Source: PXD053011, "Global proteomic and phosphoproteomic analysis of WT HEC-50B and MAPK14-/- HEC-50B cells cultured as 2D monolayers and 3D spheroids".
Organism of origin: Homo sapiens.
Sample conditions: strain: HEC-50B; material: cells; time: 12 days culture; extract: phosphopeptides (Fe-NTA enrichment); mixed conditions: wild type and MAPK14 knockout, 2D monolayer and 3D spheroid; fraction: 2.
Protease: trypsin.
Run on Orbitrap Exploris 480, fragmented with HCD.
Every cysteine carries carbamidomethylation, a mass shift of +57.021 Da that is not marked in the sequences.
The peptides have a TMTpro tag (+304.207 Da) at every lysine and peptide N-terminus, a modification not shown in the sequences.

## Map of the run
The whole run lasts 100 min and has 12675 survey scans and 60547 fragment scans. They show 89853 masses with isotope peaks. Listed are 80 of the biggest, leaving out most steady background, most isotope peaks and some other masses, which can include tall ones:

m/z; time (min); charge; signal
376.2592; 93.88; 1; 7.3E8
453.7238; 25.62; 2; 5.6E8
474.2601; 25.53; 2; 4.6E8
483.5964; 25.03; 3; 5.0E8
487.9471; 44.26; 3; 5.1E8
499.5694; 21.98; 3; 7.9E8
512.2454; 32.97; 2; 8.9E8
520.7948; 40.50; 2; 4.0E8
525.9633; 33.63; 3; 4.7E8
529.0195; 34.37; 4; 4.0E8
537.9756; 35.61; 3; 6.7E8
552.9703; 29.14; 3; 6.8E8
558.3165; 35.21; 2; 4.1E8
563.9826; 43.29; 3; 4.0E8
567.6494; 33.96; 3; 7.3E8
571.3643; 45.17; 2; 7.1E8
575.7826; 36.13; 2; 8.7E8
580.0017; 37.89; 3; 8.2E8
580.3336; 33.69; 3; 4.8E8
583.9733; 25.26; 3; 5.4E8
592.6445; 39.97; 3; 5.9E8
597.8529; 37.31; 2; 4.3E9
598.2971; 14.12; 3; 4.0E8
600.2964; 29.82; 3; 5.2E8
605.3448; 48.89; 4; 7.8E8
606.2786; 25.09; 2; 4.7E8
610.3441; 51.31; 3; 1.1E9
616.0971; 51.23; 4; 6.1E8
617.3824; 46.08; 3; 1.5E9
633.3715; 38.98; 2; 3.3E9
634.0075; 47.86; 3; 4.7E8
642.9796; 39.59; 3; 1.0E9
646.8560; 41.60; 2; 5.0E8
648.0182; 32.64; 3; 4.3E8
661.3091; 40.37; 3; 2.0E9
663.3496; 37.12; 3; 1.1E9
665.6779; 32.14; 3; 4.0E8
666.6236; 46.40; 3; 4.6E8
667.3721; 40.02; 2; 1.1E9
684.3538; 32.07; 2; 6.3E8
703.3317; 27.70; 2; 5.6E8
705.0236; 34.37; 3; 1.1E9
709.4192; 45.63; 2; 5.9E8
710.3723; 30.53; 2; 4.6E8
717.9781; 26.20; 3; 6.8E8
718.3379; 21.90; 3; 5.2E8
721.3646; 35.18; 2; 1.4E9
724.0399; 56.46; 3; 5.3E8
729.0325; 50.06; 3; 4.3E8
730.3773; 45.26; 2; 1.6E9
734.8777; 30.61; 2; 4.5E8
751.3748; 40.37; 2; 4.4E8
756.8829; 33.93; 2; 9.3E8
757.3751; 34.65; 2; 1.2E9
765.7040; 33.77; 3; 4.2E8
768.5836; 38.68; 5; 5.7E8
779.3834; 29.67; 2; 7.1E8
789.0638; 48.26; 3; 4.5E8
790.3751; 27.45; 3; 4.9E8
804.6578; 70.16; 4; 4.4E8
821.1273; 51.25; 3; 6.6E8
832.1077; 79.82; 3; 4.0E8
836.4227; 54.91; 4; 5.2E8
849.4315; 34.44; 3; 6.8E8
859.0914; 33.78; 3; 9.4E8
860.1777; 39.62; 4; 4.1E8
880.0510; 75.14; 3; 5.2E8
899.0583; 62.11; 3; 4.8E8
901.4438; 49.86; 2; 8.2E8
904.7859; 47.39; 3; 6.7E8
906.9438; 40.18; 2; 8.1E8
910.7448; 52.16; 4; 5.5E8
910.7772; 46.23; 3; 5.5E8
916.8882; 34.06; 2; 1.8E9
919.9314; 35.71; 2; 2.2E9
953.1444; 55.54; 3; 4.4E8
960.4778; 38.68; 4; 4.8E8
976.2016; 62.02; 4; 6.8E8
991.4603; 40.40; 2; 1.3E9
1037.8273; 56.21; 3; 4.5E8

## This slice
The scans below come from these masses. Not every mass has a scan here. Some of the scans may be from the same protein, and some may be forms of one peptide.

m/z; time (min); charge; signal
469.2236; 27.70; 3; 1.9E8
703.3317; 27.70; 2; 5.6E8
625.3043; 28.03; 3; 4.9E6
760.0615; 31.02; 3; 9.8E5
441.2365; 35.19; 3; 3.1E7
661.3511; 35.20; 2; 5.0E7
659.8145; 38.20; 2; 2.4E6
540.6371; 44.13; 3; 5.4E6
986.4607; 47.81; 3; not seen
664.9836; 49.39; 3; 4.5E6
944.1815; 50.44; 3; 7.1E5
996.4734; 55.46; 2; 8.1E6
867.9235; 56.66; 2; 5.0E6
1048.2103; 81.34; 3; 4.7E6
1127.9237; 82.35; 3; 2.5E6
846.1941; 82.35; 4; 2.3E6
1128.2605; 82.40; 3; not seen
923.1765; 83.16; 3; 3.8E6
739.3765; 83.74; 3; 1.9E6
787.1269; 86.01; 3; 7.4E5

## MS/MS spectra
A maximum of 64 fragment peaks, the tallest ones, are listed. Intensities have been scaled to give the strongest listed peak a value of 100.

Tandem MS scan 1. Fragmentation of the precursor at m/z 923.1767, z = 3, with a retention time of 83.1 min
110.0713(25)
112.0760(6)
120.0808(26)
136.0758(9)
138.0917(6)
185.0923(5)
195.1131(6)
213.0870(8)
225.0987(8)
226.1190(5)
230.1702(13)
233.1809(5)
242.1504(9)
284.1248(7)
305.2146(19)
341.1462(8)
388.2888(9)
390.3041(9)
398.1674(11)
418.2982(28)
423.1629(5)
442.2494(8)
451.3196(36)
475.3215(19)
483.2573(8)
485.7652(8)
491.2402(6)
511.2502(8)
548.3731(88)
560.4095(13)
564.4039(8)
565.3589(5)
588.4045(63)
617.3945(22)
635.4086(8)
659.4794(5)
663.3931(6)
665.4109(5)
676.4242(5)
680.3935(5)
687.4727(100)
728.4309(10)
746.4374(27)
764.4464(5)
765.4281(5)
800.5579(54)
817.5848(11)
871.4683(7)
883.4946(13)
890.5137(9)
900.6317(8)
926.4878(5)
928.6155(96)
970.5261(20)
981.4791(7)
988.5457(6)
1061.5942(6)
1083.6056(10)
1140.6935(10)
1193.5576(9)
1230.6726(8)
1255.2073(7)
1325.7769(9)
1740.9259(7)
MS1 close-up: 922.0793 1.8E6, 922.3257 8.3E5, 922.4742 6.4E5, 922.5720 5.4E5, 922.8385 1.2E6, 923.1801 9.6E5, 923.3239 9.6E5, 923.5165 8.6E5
Peaks accounted for: y1 +K at 451.3196, y2 +P at 548.3731, y5 +HES(+79.97) at 981.4791, y5^2+ at 491.2402, b1 +L at 418.2982, b2 +G at 475.3215, b3 +L at 588.4045, b4 +V at 687.4727, b5 +L at 800.5579, b6 +Q at 928.6155, b8 +PD at 1140.6935, b11 +AGG at 1325.7769, y3-H3PO4 at 617.3945, y4-H3PO4 at 746.4374, y5-H3PO4 at 883.4946, y5-H3PO4^2+ at 442.2494, y6-H3PO4 at 970.5261, y6-H3PO4^2+ at 485.7652, y7-H3PO4 at 1083.6056, y8-H3PO4 at 1230.6726, y14-H3PO4 at 1740.9259, a1 at 390.3041, a3 at 560.4095, a4 at 659.4794, int. PD-CO at 185.0923, int. PD at 213.0870, int. SH at 225.0987, int. QP at 226.1190, int. LQ at 242.1504, int. PDA at 284.1248, int. QPD at 341.1462, int. PDAGG at 398.1674, int. PDAGGL at 511.2502, imm(H) at 110.0713, imm(F) at 120.0808, tag ion at 305.2146
Assignment: LGLVLQPDAGGLFLSHES(+79.97)PK as its M+1 isotope
Certainty: 99%

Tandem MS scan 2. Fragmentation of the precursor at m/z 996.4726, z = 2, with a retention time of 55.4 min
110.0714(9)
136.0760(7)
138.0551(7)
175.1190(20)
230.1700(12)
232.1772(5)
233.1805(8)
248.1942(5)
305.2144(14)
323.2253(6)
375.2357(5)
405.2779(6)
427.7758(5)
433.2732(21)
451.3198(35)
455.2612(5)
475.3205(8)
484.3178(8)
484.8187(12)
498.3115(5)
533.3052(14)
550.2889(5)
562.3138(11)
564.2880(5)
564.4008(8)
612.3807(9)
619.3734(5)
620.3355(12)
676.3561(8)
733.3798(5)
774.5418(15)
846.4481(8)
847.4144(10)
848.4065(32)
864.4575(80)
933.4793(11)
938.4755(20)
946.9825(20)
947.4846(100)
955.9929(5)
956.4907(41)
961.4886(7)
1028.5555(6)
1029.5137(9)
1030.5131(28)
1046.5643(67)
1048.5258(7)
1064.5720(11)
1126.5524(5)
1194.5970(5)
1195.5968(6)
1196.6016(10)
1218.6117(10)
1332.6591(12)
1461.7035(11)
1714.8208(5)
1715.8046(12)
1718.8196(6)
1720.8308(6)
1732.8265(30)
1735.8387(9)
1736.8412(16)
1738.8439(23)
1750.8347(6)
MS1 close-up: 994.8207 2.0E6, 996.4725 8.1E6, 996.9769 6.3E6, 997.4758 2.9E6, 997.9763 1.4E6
Peaks accounted for: y1 +R at 175.1190, y3 +SL at 375.2357, y5 +GT at 533.3052, y6 +S at 620.3355, y8 +PF at 864.4575, b1 +Q at 433.2732, b2 +E at 562.3138, b3 +N at 676.3561, b4 +G at 733.3798, b5 +D at 848.4065, b6 +L at 961.4886, y8-H2O at 846.4481, y9-H3PO4 at 933.4793, y10-H3PO4 at 1046.5643, y12-H3PO4 at 1218.6117, y13-H3PO4 at 1332.6591, y14-H3PO4 at 1461.7035, b7-H3PO4 at 1030.5131, a1 at 405.2779, p-H3PO4^2+ at 947.4846, tag ion at 305.2144
Assignment: QENGDLS(+79.97)PFSGTSLR
Certainty: 99%

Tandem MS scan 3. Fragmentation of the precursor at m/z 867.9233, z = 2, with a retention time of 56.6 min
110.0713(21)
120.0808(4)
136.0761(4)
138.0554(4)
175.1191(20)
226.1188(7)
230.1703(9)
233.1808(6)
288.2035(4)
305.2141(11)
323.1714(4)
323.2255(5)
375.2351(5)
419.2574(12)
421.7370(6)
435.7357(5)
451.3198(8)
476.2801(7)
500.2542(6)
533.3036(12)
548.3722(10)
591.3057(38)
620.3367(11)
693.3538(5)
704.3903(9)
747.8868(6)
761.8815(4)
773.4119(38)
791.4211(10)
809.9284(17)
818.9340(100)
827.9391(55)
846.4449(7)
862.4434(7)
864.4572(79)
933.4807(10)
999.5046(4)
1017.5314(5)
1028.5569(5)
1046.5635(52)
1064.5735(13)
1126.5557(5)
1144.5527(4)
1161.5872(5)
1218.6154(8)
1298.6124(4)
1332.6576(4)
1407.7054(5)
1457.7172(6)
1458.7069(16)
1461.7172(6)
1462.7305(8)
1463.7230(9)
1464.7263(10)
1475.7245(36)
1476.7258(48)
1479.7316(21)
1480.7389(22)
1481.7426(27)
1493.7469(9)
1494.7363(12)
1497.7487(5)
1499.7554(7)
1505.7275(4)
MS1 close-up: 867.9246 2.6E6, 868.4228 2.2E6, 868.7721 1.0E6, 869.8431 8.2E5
Relative to scan 2, the neutral mass is about 257.10 Da lighter. Recurring here: scan 2's y1, y3, y5, y6 and y8. Moved by the same mass: that scan's b3 to 419.2574 (b1 here), b4 to 476.2801 (b2 here), b5 to 591.3057 (b3 here), b6 to 704.3903 (b4 here).
Peaks accounted for: y1 +R at 175.1191, y2 +L at 288.2035, y3 +S at 375.2351, y5 +GT at 533.3036, y6 +S at 620.3367, y8 +PF at 864.4572, b1 +N at 419.2574, b2 +G at 476.2801, b3 +D at 591.3057, b4 +L at 704.3903, y8-H2O at 846.4449, y9-H3PO4 at 933.4807, y10-H3PO4 at 1046.5635, y12-H3PO4 at 1218.6154, b5-H3PO4 at 773.4119, b7-H3PO4 at 1017.5314, b9-H3PO4 at 1161.5872, p-H3PO4^2+ at 818.9340, imm(F) at 120.0808, tag ion at 305.2141
Assignment: NGDLS(+79.97)PFSGTSLR
Certainty: 99%

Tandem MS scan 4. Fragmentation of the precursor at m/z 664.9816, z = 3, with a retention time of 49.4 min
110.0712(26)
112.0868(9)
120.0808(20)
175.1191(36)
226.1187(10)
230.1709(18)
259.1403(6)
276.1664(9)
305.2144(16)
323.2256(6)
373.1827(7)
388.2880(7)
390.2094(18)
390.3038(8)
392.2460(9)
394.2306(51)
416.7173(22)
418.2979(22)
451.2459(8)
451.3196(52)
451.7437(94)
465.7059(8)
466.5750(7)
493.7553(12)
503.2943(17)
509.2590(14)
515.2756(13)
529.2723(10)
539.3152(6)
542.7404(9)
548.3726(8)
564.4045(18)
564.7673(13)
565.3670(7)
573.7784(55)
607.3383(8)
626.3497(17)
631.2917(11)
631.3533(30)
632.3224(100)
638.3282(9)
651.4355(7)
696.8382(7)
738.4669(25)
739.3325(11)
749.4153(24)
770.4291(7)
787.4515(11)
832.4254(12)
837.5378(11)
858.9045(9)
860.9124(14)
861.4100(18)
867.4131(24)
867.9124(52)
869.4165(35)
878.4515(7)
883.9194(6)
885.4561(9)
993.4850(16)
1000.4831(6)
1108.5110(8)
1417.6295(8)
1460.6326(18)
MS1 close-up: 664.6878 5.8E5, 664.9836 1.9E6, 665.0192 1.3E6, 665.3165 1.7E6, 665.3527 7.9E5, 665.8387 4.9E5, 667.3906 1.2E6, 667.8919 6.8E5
Peaks accounted for: y1 +R at 175.1191, y2 +T at 276.1664, y3 +N at 390.2094, y4 +I at 503.2943, y5 +Q at 631.3533, y6 +R at 787.4515, y6^2+ at 394.2306, y7^2+ +D at 451.7437, y8^2+ +D at 509.2590, y9^2+ +E at 573.7784, y10^2+ +D at 631.2917, b1 +L at 418.2979, b2 +F at 565.3670, y2-NH3 at 259.1403, y3-NH3 at 373.1827, y6-NH3 at 770.4291, y7-NH3 at 885.4561, y8-NH3 at 1000.4831, y9-H2O^2+ at 564.7673, y12-H3PO4^2+ at 739.3325, b4-H3PO4 at 749.4153, b5-H3PO4 at 878.4515, b6-H3PO4 at 993.4850, b7-H3PO4 at 1108.5110, b9-H3PO4^2+ at 696.8382, a1 at 390.3038, p-H3PO4^3+ at 632.3224, imm(R-NH3) at 112.0868, imm(F) at 120.0808, tag ion at 305.2144
Assignment: LFS(+79.97)DEDDRQINTR
Certainty: 99%

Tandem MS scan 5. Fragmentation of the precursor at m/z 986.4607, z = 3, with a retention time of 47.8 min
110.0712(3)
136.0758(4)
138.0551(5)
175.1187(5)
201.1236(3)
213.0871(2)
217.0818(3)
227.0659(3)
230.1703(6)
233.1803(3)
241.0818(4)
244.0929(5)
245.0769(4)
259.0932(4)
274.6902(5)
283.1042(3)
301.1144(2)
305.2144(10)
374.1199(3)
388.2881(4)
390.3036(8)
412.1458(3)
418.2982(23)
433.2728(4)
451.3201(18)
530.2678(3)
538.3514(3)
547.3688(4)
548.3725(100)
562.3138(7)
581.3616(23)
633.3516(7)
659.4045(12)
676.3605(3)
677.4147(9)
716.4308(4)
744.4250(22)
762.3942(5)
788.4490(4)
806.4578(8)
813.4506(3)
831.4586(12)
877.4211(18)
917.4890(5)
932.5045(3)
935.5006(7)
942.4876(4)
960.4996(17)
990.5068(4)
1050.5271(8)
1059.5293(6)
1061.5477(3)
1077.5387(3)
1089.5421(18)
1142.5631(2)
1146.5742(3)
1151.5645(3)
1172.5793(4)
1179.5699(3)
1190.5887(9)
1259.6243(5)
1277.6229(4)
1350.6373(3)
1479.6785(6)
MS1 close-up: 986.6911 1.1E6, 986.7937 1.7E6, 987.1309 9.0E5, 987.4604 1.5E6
Peaks accounted for: y1 +K at 451.3201, y2 +P at 548.3725, y2^2+ at 274.6902, y3 +E at 677.4147, y4 +E at 806.4578, y5 +E at 935.5006, y6 +D at 1050.5271, y7 +E at 1179.5699, y9 +GN at 1350.6373, b1 +I at 418.2982, b2 +Y at 581.3616, b3 +Y at 744.4250, b4 +S at 831.4586, b5 +E at 960.4996, b6 +E at 1089.5421, b7 +T at 1190.5887, b8 +S at 1277.6229, b10 +SD at 1479.6785, y3-H2O at 659.4045, y4-H2O at 788.4490, y5-H2O at 917.4890, b4-H2O at 813.4506, b5-H2O at 942.4876, b7-H2O at 1172.5793, a1 at 390.3036, a3 at 716.4308, a5 at 932.5045, a6 at 1061.5477, int. SE at 217.0818, int. ED-H2O at 227.0659, int. EE-H2O at 241.0818, int. DQ at 244.0929, int. ED at 245.0769, int. EE at 259.0932, int. DQG at 301.1144, int. EDE at 374.1199, imm(Y) at 136.0758, tag ion at 305.2144
Assignment: IYYSEETSSDQGNEDEEEPK
Certainty: 99%

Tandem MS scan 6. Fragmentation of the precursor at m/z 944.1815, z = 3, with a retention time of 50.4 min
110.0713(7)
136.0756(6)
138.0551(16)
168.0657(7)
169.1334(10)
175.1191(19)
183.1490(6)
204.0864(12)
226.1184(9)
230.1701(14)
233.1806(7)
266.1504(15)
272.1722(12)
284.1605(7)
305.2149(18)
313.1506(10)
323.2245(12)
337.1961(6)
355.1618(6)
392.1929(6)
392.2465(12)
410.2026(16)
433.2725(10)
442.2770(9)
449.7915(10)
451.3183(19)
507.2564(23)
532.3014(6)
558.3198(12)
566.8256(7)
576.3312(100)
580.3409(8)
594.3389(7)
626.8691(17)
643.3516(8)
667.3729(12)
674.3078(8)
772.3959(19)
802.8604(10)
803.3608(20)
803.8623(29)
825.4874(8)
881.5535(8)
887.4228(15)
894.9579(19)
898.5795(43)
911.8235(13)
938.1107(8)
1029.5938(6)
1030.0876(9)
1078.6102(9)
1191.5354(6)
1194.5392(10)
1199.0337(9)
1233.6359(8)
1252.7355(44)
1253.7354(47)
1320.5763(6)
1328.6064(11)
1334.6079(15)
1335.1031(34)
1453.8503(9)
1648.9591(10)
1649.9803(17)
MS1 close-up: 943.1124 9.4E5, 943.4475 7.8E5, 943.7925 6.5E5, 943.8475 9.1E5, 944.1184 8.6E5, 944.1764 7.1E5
Peaks accounted for: y1 +R at 175.1191, y2 +P at 272.1722, b1 +Q at 433.2725, tag ion at 305.2149
Assignment: QLVGRTFSDGLATRTLQPPESPR
Certainty: 50%

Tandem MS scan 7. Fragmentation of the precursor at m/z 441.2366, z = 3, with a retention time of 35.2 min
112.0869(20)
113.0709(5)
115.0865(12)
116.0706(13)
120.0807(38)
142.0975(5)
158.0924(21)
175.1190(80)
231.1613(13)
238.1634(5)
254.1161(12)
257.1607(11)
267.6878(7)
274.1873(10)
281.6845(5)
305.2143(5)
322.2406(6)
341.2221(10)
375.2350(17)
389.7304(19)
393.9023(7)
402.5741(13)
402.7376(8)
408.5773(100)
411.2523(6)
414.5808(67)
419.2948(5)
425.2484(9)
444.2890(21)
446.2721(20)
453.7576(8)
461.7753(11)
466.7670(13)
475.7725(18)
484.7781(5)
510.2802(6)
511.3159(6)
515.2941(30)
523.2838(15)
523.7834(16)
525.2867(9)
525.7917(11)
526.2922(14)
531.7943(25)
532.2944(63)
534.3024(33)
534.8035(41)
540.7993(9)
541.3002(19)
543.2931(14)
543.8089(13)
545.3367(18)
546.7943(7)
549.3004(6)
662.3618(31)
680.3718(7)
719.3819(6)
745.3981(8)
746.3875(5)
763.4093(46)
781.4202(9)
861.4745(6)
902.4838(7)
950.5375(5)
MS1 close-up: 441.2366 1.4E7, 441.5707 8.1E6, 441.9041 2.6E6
Peaks accounted for: y1 +R at 175.1190, y2 +V at 274.1873, y3 +T at 375.2350, y4 +A at 446.2721, y6^3+ +FS(+79.97) at 254.1161, b1^2+ +R at 231.1613, b2^2+ +T at 281.6845, y1-NH3 at 158.0924, y2-NH3 at 257.1607, y5-H3PO4 at 515.2941, y6-H3PO4 at 662.3618, y7-H3PO4 at 763.4093, b2-NH3 at 545.3367, b4-H3PO4^2+ at 389.7304, b5-H3PO4^2+ at 425.2484, b6-H3PO4 at 950.5375, b6-H3PO4^2+ at 475.7725, p-H3PO4^3+ at 408.5773, imm(R-NH3) at 112.0869, imm(F) at 120.0807, tag ion at 305.2143
Assignment: RTFS(+79.97)ATVR
Certainty: 99%

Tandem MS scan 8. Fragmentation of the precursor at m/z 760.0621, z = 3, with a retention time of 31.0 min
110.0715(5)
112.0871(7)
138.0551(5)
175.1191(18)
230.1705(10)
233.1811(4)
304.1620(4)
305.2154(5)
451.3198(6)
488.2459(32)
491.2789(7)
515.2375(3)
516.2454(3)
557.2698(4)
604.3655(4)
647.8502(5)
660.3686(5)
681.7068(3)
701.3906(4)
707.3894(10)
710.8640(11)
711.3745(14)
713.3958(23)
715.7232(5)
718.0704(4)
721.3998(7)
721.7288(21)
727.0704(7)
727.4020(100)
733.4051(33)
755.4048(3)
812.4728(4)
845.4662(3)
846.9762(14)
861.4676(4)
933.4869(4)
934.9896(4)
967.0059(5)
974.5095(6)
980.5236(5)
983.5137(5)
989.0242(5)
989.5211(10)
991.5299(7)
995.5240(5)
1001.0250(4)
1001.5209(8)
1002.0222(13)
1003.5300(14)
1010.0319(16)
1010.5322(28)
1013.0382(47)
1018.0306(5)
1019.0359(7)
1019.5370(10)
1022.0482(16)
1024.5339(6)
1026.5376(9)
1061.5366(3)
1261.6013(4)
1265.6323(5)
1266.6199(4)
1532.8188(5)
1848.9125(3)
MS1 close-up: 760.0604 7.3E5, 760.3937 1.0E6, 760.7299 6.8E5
Peaks accounted for: y1 +R at 175.1191, y2 +E at 304.1620, y4 +PS at 488.2459, b2 +GE at 491.2789, b3 +L at 604.3655, b5 +QE at 861.4676, b9^2+ at 812.4728, y5-H3PO4 at 557.2698, y9-H3PO4^2+ at 660.3686, y12-H3PO4^2+ at 845.4662, b10-H3PO4^2+ at 846.9762, b13-H3PO4^2+ at 1003.5300, p-H3PO4^3+ at 727.4020, imm(R-NH3) at 112.0871, tag ion at 305.2154
Assignment: GELQESSRKS(+79.97)PSER
Certainty: 85%

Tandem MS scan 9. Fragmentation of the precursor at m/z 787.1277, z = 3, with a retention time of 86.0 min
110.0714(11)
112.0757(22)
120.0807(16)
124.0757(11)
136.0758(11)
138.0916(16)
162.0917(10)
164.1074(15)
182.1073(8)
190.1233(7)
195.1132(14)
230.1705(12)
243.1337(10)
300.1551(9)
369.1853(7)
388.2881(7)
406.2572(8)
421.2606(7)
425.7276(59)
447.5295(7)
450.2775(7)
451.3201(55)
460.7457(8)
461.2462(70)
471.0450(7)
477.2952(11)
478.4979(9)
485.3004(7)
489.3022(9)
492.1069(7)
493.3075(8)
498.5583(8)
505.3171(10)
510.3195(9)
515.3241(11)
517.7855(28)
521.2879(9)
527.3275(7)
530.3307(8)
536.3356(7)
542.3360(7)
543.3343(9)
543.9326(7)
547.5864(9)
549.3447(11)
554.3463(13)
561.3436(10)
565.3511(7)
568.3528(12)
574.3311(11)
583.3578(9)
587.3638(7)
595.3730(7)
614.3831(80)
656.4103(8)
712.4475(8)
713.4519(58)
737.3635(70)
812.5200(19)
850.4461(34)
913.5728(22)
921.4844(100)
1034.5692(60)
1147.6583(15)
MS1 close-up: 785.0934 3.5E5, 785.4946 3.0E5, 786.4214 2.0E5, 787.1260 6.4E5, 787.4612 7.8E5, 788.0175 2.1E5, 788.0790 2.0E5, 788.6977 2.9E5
Peaks accounted for: y1 +K at 451.3201, y2 +Y at 614.3831, y3 +V at 713.4519, y4 +V at 812.5200, y5 +T at 913.5728, y7^2+ +GL at 542.3360, b2 +TD at 521.2879, b4 +SE at 737.3635, b5 +I at 850.4461, b6 +A at 921.4844, b7 +L at 1034.5692, b8 +L at 1147.6583, y6-NH3^2+ at 505.3171, int. EI at 243.1337, int. LEG at 300.1551, imm(Y) at 136.0758
Assignment: TDSEIALLEGLTVVYK
Certainty: 99%

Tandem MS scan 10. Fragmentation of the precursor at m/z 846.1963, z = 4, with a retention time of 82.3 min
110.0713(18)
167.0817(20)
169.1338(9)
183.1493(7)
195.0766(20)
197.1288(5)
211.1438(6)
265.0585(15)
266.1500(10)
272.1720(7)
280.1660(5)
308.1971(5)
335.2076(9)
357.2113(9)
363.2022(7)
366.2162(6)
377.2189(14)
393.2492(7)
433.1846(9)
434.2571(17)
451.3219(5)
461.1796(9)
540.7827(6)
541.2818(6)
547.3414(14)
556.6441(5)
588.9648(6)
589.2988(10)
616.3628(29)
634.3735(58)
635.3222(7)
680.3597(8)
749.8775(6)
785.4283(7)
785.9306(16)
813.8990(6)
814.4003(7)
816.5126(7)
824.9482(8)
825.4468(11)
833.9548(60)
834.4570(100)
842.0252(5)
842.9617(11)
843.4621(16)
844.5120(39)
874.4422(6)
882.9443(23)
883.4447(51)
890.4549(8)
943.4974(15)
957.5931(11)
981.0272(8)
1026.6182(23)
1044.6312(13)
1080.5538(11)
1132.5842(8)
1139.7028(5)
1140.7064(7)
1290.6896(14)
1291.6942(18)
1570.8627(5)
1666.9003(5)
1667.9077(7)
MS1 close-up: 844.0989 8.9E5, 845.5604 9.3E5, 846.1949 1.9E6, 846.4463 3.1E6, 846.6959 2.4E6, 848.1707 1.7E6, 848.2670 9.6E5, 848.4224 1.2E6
Peaks accounted for: y2 +PR at 272.1720, y8 at 943.4974, y9 +H at 1080.5538, y9^2+ at 540.7827, y11 +PI at 1290.6896, y15^2+ at 882.9443, y15^3+ at 588.9648, b1 +E at 434.2571, b2 +L at 547.3414, b3 +S at 634.3735, b5 +PL at 844.5120, b6 +I at 957.5931, b7 +S at 1044.6312, y6-NH3^2+ at 363.2022, y12-H3PO4^2+ at 680.3597, y14-H3PO4^2+ at 785.4283, y15-H3PO4 at 1666.9003, y15-H3PO4^2+ at 833.9548, b3-H2O at 616.3628, b7-H2O at 1026.6182, b8-H2O at 1139.7028, a5 at 816.5126, int. PV-CO at 169.1338, int. PL-CO at 183.1493, int. PV at 197.1288, int. PL at 211.1438, int. PS(+79.97) at 265.0585, int. PPL at 308.1971, int. PS(+79.97)PV at 461.1796, imm(H) at 110.0713, y9^2+ isotope at 541.2818, y15^3+ isotope at 589.2988, y15-H3PO4^2+ isotope at 834.4570, b8-H2O isotope at 1140.7064, y11 isotope at 1291.6942, y15-H3PO4 isotope at 1667.9077
Assignment: ELSPLISLPS(+79.97)PVPPLS(+79.97)PIHSNQQTLPR
Certainty: 98%

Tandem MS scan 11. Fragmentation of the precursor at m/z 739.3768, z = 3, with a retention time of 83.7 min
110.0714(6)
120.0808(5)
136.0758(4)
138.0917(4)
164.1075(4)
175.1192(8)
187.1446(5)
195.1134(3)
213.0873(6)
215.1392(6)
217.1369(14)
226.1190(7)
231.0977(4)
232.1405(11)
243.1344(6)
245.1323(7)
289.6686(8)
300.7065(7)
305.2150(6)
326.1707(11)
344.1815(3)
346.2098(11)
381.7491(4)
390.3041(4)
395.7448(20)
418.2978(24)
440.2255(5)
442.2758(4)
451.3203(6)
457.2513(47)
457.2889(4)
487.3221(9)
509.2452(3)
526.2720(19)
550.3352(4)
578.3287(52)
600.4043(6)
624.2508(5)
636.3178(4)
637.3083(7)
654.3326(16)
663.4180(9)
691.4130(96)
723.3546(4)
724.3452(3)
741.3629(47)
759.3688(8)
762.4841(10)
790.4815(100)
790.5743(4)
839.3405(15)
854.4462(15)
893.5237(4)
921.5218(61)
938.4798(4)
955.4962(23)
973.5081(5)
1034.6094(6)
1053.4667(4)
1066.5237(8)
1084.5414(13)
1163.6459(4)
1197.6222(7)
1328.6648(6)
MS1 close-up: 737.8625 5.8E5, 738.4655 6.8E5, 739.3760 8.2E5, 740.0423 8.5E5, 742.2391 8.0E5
Peaks accounted for: y1 +R at 175.1192, y2 +G at 232.1405, y4 +PQ at 457.2513, y5 +S(+79.97) at 624.2508, y7 +SQ at 839.3405, y9 +TL at 1053.4667, b1 +I at 418.2978, b2 +C at 578.3287, b3 +L at 691.4130, b4 +V at 790.4815, b5 +M at 921.5218, b6 +L at 1034.6094, b7 +E at 1163.6459, y4-NH3 at 440.2255, y5-H3PO4 at 526.2720, y6-H3PO4 at 654.3326, y7-H3PO4 at 741.3629, y8-H3PO4 at 854.4462, y9-H3PO4 at 955.4962, y10-H3PO4 at 1084.5414, y11-H3PO4 at 1197.6222, y12-H3PO4 at 1328.6648, a1 at 390.3041, a2 at 550.3352, a3 at 663.4180, a4 at 762.4841, a5 at 893.5237, int. TL-CO at 187.1446, int. ET-H2O at 213.0873, int. TL at 215.1392, int. ML-CO at 217.1369, int. PQ at 226.1190, int. ET at 231.0977, int. LE at 243.1344, int. ML at 245.1323, int. LET-H2O at 326.1707, int. LET at 344.1815, tag ion at 305.2150
Assignment: ICLVMLETLSQS(+79.97)PQGR
Certainty: 99%

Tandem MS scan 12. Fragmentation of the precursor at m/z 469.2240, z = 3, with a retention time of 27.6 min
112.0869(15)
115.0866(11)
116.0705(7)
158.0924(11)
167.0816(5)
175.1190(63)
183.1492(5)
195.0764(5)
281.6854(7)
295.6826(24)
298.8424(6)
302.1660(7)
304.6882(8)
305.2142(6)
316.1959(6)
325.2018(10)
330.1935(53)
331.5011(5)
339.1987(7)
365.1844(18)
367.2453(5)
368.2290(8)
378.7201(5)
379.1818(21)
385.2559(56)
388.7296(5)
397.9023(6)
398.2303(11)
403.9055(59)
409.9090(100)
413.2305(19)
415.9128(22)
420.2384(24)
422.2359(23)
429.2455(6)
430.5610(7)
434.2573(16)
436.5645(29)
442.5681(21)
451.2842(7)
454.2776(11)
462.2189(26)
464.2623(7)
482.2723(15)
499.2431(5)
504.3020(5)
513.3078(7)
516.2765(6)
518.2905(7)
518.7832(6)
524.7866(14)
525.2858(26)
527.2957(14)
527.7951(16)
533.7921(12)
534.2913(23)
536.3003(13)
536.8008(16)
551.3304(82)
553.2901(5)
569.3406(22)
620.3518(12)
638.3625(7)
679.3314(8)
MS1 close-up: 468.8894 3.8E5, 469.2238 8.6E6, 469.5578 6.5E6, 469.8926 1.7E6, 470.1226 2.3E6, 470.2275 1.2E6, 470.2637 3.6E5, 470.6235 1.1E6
Peaks accounted for: y1 +R at 175.1190, y3 +PL at 385.2559, b1 +E at 434.2573, b2^2+ +R at 295.6826, b3^2+ +S(+79.97) at 379.1818, y1-NH3 at 158.0924, y3-H2O at 367.2453, y3-NH3 at 368.2290, y4-H3PO4 at 454.2776, y5-H3PO4 at 551.3304, b3-H3PO4^2+ at 330.1935, b4-H3PO4^2+ at 378.7201, b5-H3PO4^2+ at 462.2189, p-H3PO4^3+ at 436.5645, imm(R-NH3) at 112.0869, tag ion at 305.2142
Assignment: ERS(+79.97)PS(+79.97)PLR
Certainty: 99%

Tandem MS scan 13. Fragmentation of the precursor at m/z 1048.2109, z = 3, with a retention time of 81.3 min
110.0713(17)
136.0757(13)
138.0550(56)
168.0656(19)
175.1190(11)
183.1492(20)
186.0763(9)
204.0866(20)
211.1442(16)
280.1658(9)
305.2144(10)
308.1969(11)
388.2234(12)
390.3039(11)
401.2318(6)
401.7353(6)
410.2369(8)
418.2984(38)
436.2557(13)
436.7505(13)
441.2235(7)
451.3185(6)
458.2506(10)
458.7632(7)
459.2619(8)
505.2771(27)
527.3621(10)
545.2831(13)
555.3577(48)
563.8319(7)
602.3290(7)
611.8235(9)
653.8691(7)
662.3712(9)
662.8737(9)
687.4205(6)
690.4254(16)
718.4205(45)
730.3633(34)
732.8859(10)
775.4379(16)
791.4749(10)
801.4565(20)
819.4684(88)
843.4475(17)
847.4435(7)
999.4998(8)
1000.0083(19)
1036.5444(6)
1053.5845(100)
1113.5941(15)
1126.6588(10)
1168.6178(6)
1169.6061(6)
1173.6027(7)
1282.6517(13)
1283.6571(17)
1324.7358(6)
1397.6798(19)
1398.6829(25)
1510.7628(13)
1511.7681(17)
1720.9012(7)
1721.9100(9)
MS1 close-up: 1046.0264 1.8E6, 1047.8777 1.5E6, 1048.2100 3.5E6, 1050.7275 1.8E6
Peaks accounted for: y1 +R at 175.1190, y3 +PW at 458.2506, y4 +S at 545.2831, y6 +GQ at 730.3633, y7 +L at 843.4475, y9 +PL at 1053.5845, y10 +D at 1168.6178, y11 +N at 1282.6517, y12 +D at 1397.6798, y13 +I at 1510.7628, y15 +PI at 1720.9012, b1 +L at 418.2984, b2 +H at 555.3577, b3 +Y at 718.4205, b4 +T at 819.4684, b4^2+ at 410.2369, b5^2+ +P at 458.7632, b7 +PL at 1126.6588, b7^2+ at 563.8319, y3-NH3 at 441.2235, b4-H2O at 801.4565, b4-H2O^2+ at 401.2318, b9-H3PO4^2+ at 662.3712, a1 at 390.3039, a2 at 527.3621, a3 at 690.4254, a4 at 791.4749, int. PL-CO at 183.1492, int. PL at 211.1442, int. PPL at 308.1969, int. PPLQ at 436.2557, imm(H) at 110.0713, imm(Y) at 136.0757, tag ion at 305.2144, b4-H2O^2+ isotope at 401.7353, b5^2+ isotope at 459.2619, b9-H3PO4^2+ isotope at 662.8737, y11 isotope at 1283.6571, y12 isotope at 1398.6829, y13 isotope at 1511.7681, y15 isotope at 1721.9100
Assignment: LHYTPPLQS(+79.97)PIIDNDPLLGQSPWR as its M+1 isotope
Certainty: 99%

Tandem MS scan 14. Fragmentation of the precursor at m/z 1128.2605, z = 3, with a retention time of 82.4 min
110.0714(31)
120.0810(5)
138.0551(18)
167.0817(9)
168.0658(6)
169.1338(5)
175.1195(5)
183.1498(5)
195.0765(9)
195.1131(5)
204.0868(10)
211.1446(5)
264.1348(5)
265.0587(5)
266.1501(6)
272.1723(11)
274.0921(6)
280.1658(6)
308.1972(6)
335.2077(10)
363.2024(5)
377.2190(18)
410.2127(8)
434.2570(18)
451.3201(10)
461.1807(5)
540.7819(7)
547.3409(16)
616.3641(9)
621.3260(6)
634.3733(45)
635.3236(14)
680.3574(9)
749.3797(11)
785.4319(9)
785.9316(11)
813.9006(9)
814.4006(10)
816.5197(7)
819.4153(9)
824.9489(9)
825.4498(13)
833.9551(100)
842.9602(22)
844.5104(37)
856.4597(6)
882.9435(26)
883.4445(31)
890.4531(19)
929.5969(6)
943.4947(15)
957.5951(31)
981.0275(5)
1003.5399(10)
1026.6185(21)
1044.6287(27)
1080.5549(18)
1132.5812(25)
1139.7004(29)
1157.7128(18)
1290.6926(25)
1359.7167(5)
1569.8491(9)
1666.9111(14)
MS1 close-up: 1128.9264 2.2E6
Peaks accounted for: y1 +R at 175.1195, y2 +P at 272.1723, y7 at 856.4597, y8 +S at 943.4947, y9 +H at 1080.5549, y9^2+ at 540.7819, y11 +PI at 1290.6926, y15^2+ at 882.9435, b1 +E at 434.2570, b2 +L at 547.3409, b3 +S at 634.3733, b5 +PL at 844.5104, b6 +I at 957.5951, b7 +S at 1044.6287, b8 +L at 1157.7128, y6-NH3^2+ at 363.2024, y12-H3PO4 at 1359.7167, y12-H3PO4^2+ at 680.3574, y14-H3PO4 at 1569.8491, y14-H3PO4^2+ at 785.4319, y15-H3PO4 at 1666.9111, y15-H3PO4^2+ at 833.9551, b3-H2O at 616.3641, b7-H2O at 1026.6185, b8-H2O at 1139.7004, a5 at 816.5197, a6 at 929.5969, int. PL-CO at 183.1498, int. PP at 195.1131, int. PL at 211.1446, int. PS(+79.97) at 265.0587, int. PPL at 308.1972, int. PS(+79.97)PV at 461.1807, imm(H) at 110.0714, y14-H3PO4^2+ isotope at 785.9316, y15^2+ isotope at 883.4445
Assignment: ELSPLISLPS(+79.97)PVPPLS(+79.97)PIHSNQQTLPR as its M+1 isotope
Certainty: 99%

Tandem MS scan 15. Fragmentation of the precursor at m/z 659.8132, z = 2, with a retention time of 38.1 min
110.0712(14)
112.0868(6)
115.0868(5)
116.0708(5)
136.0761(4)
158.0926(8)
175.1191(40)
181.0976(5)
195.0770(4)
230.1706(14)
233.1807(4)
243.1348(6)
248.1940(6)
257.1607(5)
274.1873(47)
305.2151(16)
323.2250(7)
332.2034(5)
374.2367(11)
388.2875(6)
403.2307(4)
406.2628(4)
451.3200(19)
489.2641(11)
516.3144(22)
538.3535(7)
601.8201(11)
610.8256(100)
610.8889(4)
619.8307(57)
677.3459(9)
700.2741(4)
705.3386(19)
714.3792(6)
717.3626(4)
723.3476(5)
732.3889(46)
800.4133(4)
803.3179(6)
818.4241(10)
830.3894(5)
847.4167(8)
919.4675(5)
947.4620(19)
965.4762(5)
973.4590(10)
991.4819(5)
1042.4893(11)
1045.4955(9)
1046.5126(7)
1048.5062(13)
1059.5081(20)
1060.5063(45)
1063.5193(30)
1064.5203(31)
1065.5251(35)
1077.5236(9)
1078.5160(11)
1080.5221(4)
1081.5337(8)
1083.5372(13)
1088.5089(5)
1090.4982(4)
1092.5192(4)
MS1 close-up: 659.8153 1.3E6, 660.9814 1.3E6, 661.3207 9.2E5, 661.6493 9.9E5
Peaks accounted for: y1 +R at 175.1191, y2 +V at 274.1873, y3 +E at 403.2307, y4 +L at 516.3144, y6 +SE at 732.3889, y7 +D at 847.4167, b4 at 803.3179, y1-NH3 at 158.0926, y2-NH3 at 257.1607, y6-H2O at 714.3792, y7-NH3 at 830.3894, b2-H3PO4 at 489.2641, b4-H3PO4 at 705.3386, b5-H3PO4 at 818.4241, b6-H3PO4 at 947.4620, p-H3PO4^2+ at 610.8256, int. EL at 243.1348, imm(R-NH3) at 112.0868, tag ion at 305.2151
Assignment: S(+79.97)DSELEVR
Certainty: 99%

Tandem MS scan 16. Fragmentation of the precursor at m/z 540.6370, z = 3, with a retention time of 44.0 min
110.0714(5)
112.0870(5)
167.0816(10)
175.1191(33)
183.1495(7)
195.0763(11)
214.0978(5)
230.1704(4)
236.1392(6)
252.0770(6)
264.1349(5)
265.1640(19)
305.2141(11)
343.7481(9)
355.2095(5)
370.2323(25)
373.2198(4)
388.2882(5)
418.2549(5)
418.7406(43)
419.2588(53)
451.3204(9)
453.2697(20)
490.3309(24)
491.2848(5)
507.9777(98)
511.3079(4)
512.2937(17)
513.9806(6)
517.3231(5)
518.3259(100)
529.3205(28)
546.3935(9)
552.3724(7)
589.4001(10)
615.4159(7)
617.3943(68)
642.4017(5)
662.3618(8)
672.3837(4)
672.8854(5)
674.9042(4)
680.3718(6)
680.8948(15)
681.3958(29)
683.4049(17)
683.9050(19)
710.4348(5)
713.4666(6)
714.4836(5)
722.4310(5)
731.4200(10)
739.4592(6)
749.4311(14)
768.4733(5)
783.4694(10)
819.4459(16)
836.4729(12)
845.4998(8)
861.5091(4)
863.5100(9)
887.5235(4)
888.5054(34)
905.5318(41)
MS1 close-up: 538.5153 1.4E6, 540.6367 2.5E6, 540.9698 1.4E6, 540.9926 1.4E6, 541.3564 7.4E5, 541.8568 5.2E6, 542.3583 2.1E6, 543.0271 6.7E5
Peaks accounted for: y1 +R at 175.1191, y4 +PTR at 529.3205, y4^2+ at 265.1640, y5 +L at 642.4017, y6 +P at 739.4592, y6^2+ at 370.2323, b1 +N at 419.2588, b2 +V at 518.3259, b3 +V at 617.3943, y4-H2O at 511.3079, y4-NH3 at 512.2937, y6-NH3 at 722.4310, y8-H3PO4 at 905.5318, y8-H3PO4^2+ at 453.2697, b5-H3PO4 at 783.4694, a2 at 490.3309, a3 at 589.4001, p-H3PO4^3+ at 507.9777, int. PTR at 355.2095, imm(R-NH3) at 112.0870, tag ion at 305.2141
Assignment: NVVPS(+79.97)PLPTRR
Certainty: 99%

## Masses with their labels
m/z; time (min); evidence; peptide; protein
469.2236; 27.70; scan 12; ERS(+79.97)PS(+79.97)PLR; CARHSP1
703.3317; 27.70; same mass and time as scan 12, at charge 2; ERS(+79.97)PS(+79.97)PLR; CARHSP1
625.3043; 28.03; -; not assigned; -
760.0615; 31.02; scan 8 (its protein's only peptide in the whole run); GELQESSRKS(+79.97)PSER; HIVEP1 (rests on one peptide)
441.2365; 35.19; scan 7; RTFS(+79.97)ATVR; CARHSP1
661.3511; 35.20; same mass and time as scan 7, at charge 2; RTFS(+79.97)ATVR; CARHSP1
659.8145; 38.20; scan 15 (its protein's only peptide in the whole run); S(+79.97)DSELEVR; LPIN3 (rests on one peptide)
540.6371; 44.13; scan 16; NVVPS(+79.97)PLPTRR; CARHSP1
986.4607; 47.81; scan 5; IYYSEETSSDQGNEDEEEPK; PLCG1
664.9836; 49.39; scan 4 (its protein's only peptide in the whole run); LFS(+79.97)DEDDRQINTR; LIN9 (rests on one peptide)
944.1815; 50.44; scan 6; QLVGRTFSDGLATRTLQPPESPR (uncertain); -
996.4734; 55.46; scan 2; QENGDLS(+79.97)PFSGTSLR; a variant or close relative of PLCG1
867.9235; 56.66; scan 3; NGDLS(+79.97)PFSGTSLR; PLCG1
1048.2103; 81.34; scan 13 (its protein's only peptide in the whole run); LHYTPPLQS(+79.97)PIIDNDPLLGQSPWR as its M+1 isotope; LIN9 (rests on one peptide)
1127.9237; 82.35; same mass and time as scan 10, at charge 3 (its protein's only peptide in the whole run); ELSPLISLPS(+79.97)PVPPLS(+79.97)PIHSNQQTLPR; AFF1 (rests on one peptide)
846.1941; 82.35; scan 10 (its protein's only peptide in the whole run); ELSPLISLPS(+79.97)PVPPLS(+79.97)PIHSNQQTLPR; AFF1 (rests on one peptide)
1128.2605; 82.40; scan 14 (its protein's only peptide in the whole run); ELSPLISLPS(+79.97)PVPPLS(+79.97)PIHSNQQTLPR as its M+1 isotope; AFF1 (rests on one peptide)
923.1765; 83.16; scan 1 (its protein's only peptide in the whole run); LGLVLQPDAGGLFLSHES(+79.97)PK as its M+1 isotope; HIVEP1 (rests on one peptide)
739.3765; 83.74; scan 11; ICLVMLETLSQS(+79.97)PQGR; PCBP1
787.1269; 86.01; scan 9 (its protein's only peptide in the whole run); TDSEIALLEGLTVVYK; COPZ1 (rests on one peptide)

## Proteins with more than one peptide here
- Scans 1 and 8: 2 peptides of Zinc finger protein 40 (HIVEP1, P15822). These scans cover residues 462-481 and 1204-1217 of its 2718 residues.
- Scans 2, 3 and 5: 3 peptides of 1-phosphatidylinositol 4,5-bisphosphate phosphodiesterase gamma-1 (PLCG1, P19174) or of its close relatives.
- Scans 4 and 13: 2 peptides of Protein lin-9 homolog (LIN9, Q5TKA1). These scans cover residues 63-75 and 301-324 of its 542 residues.
- Scans 7, 12 and 16: 3 peptides of Calcium-regulated heat-stable protein 1 (CARHSP1, Q9Y2V2). These scans cover residues 28-35, 37-47 and 49-56 of its 147 residues.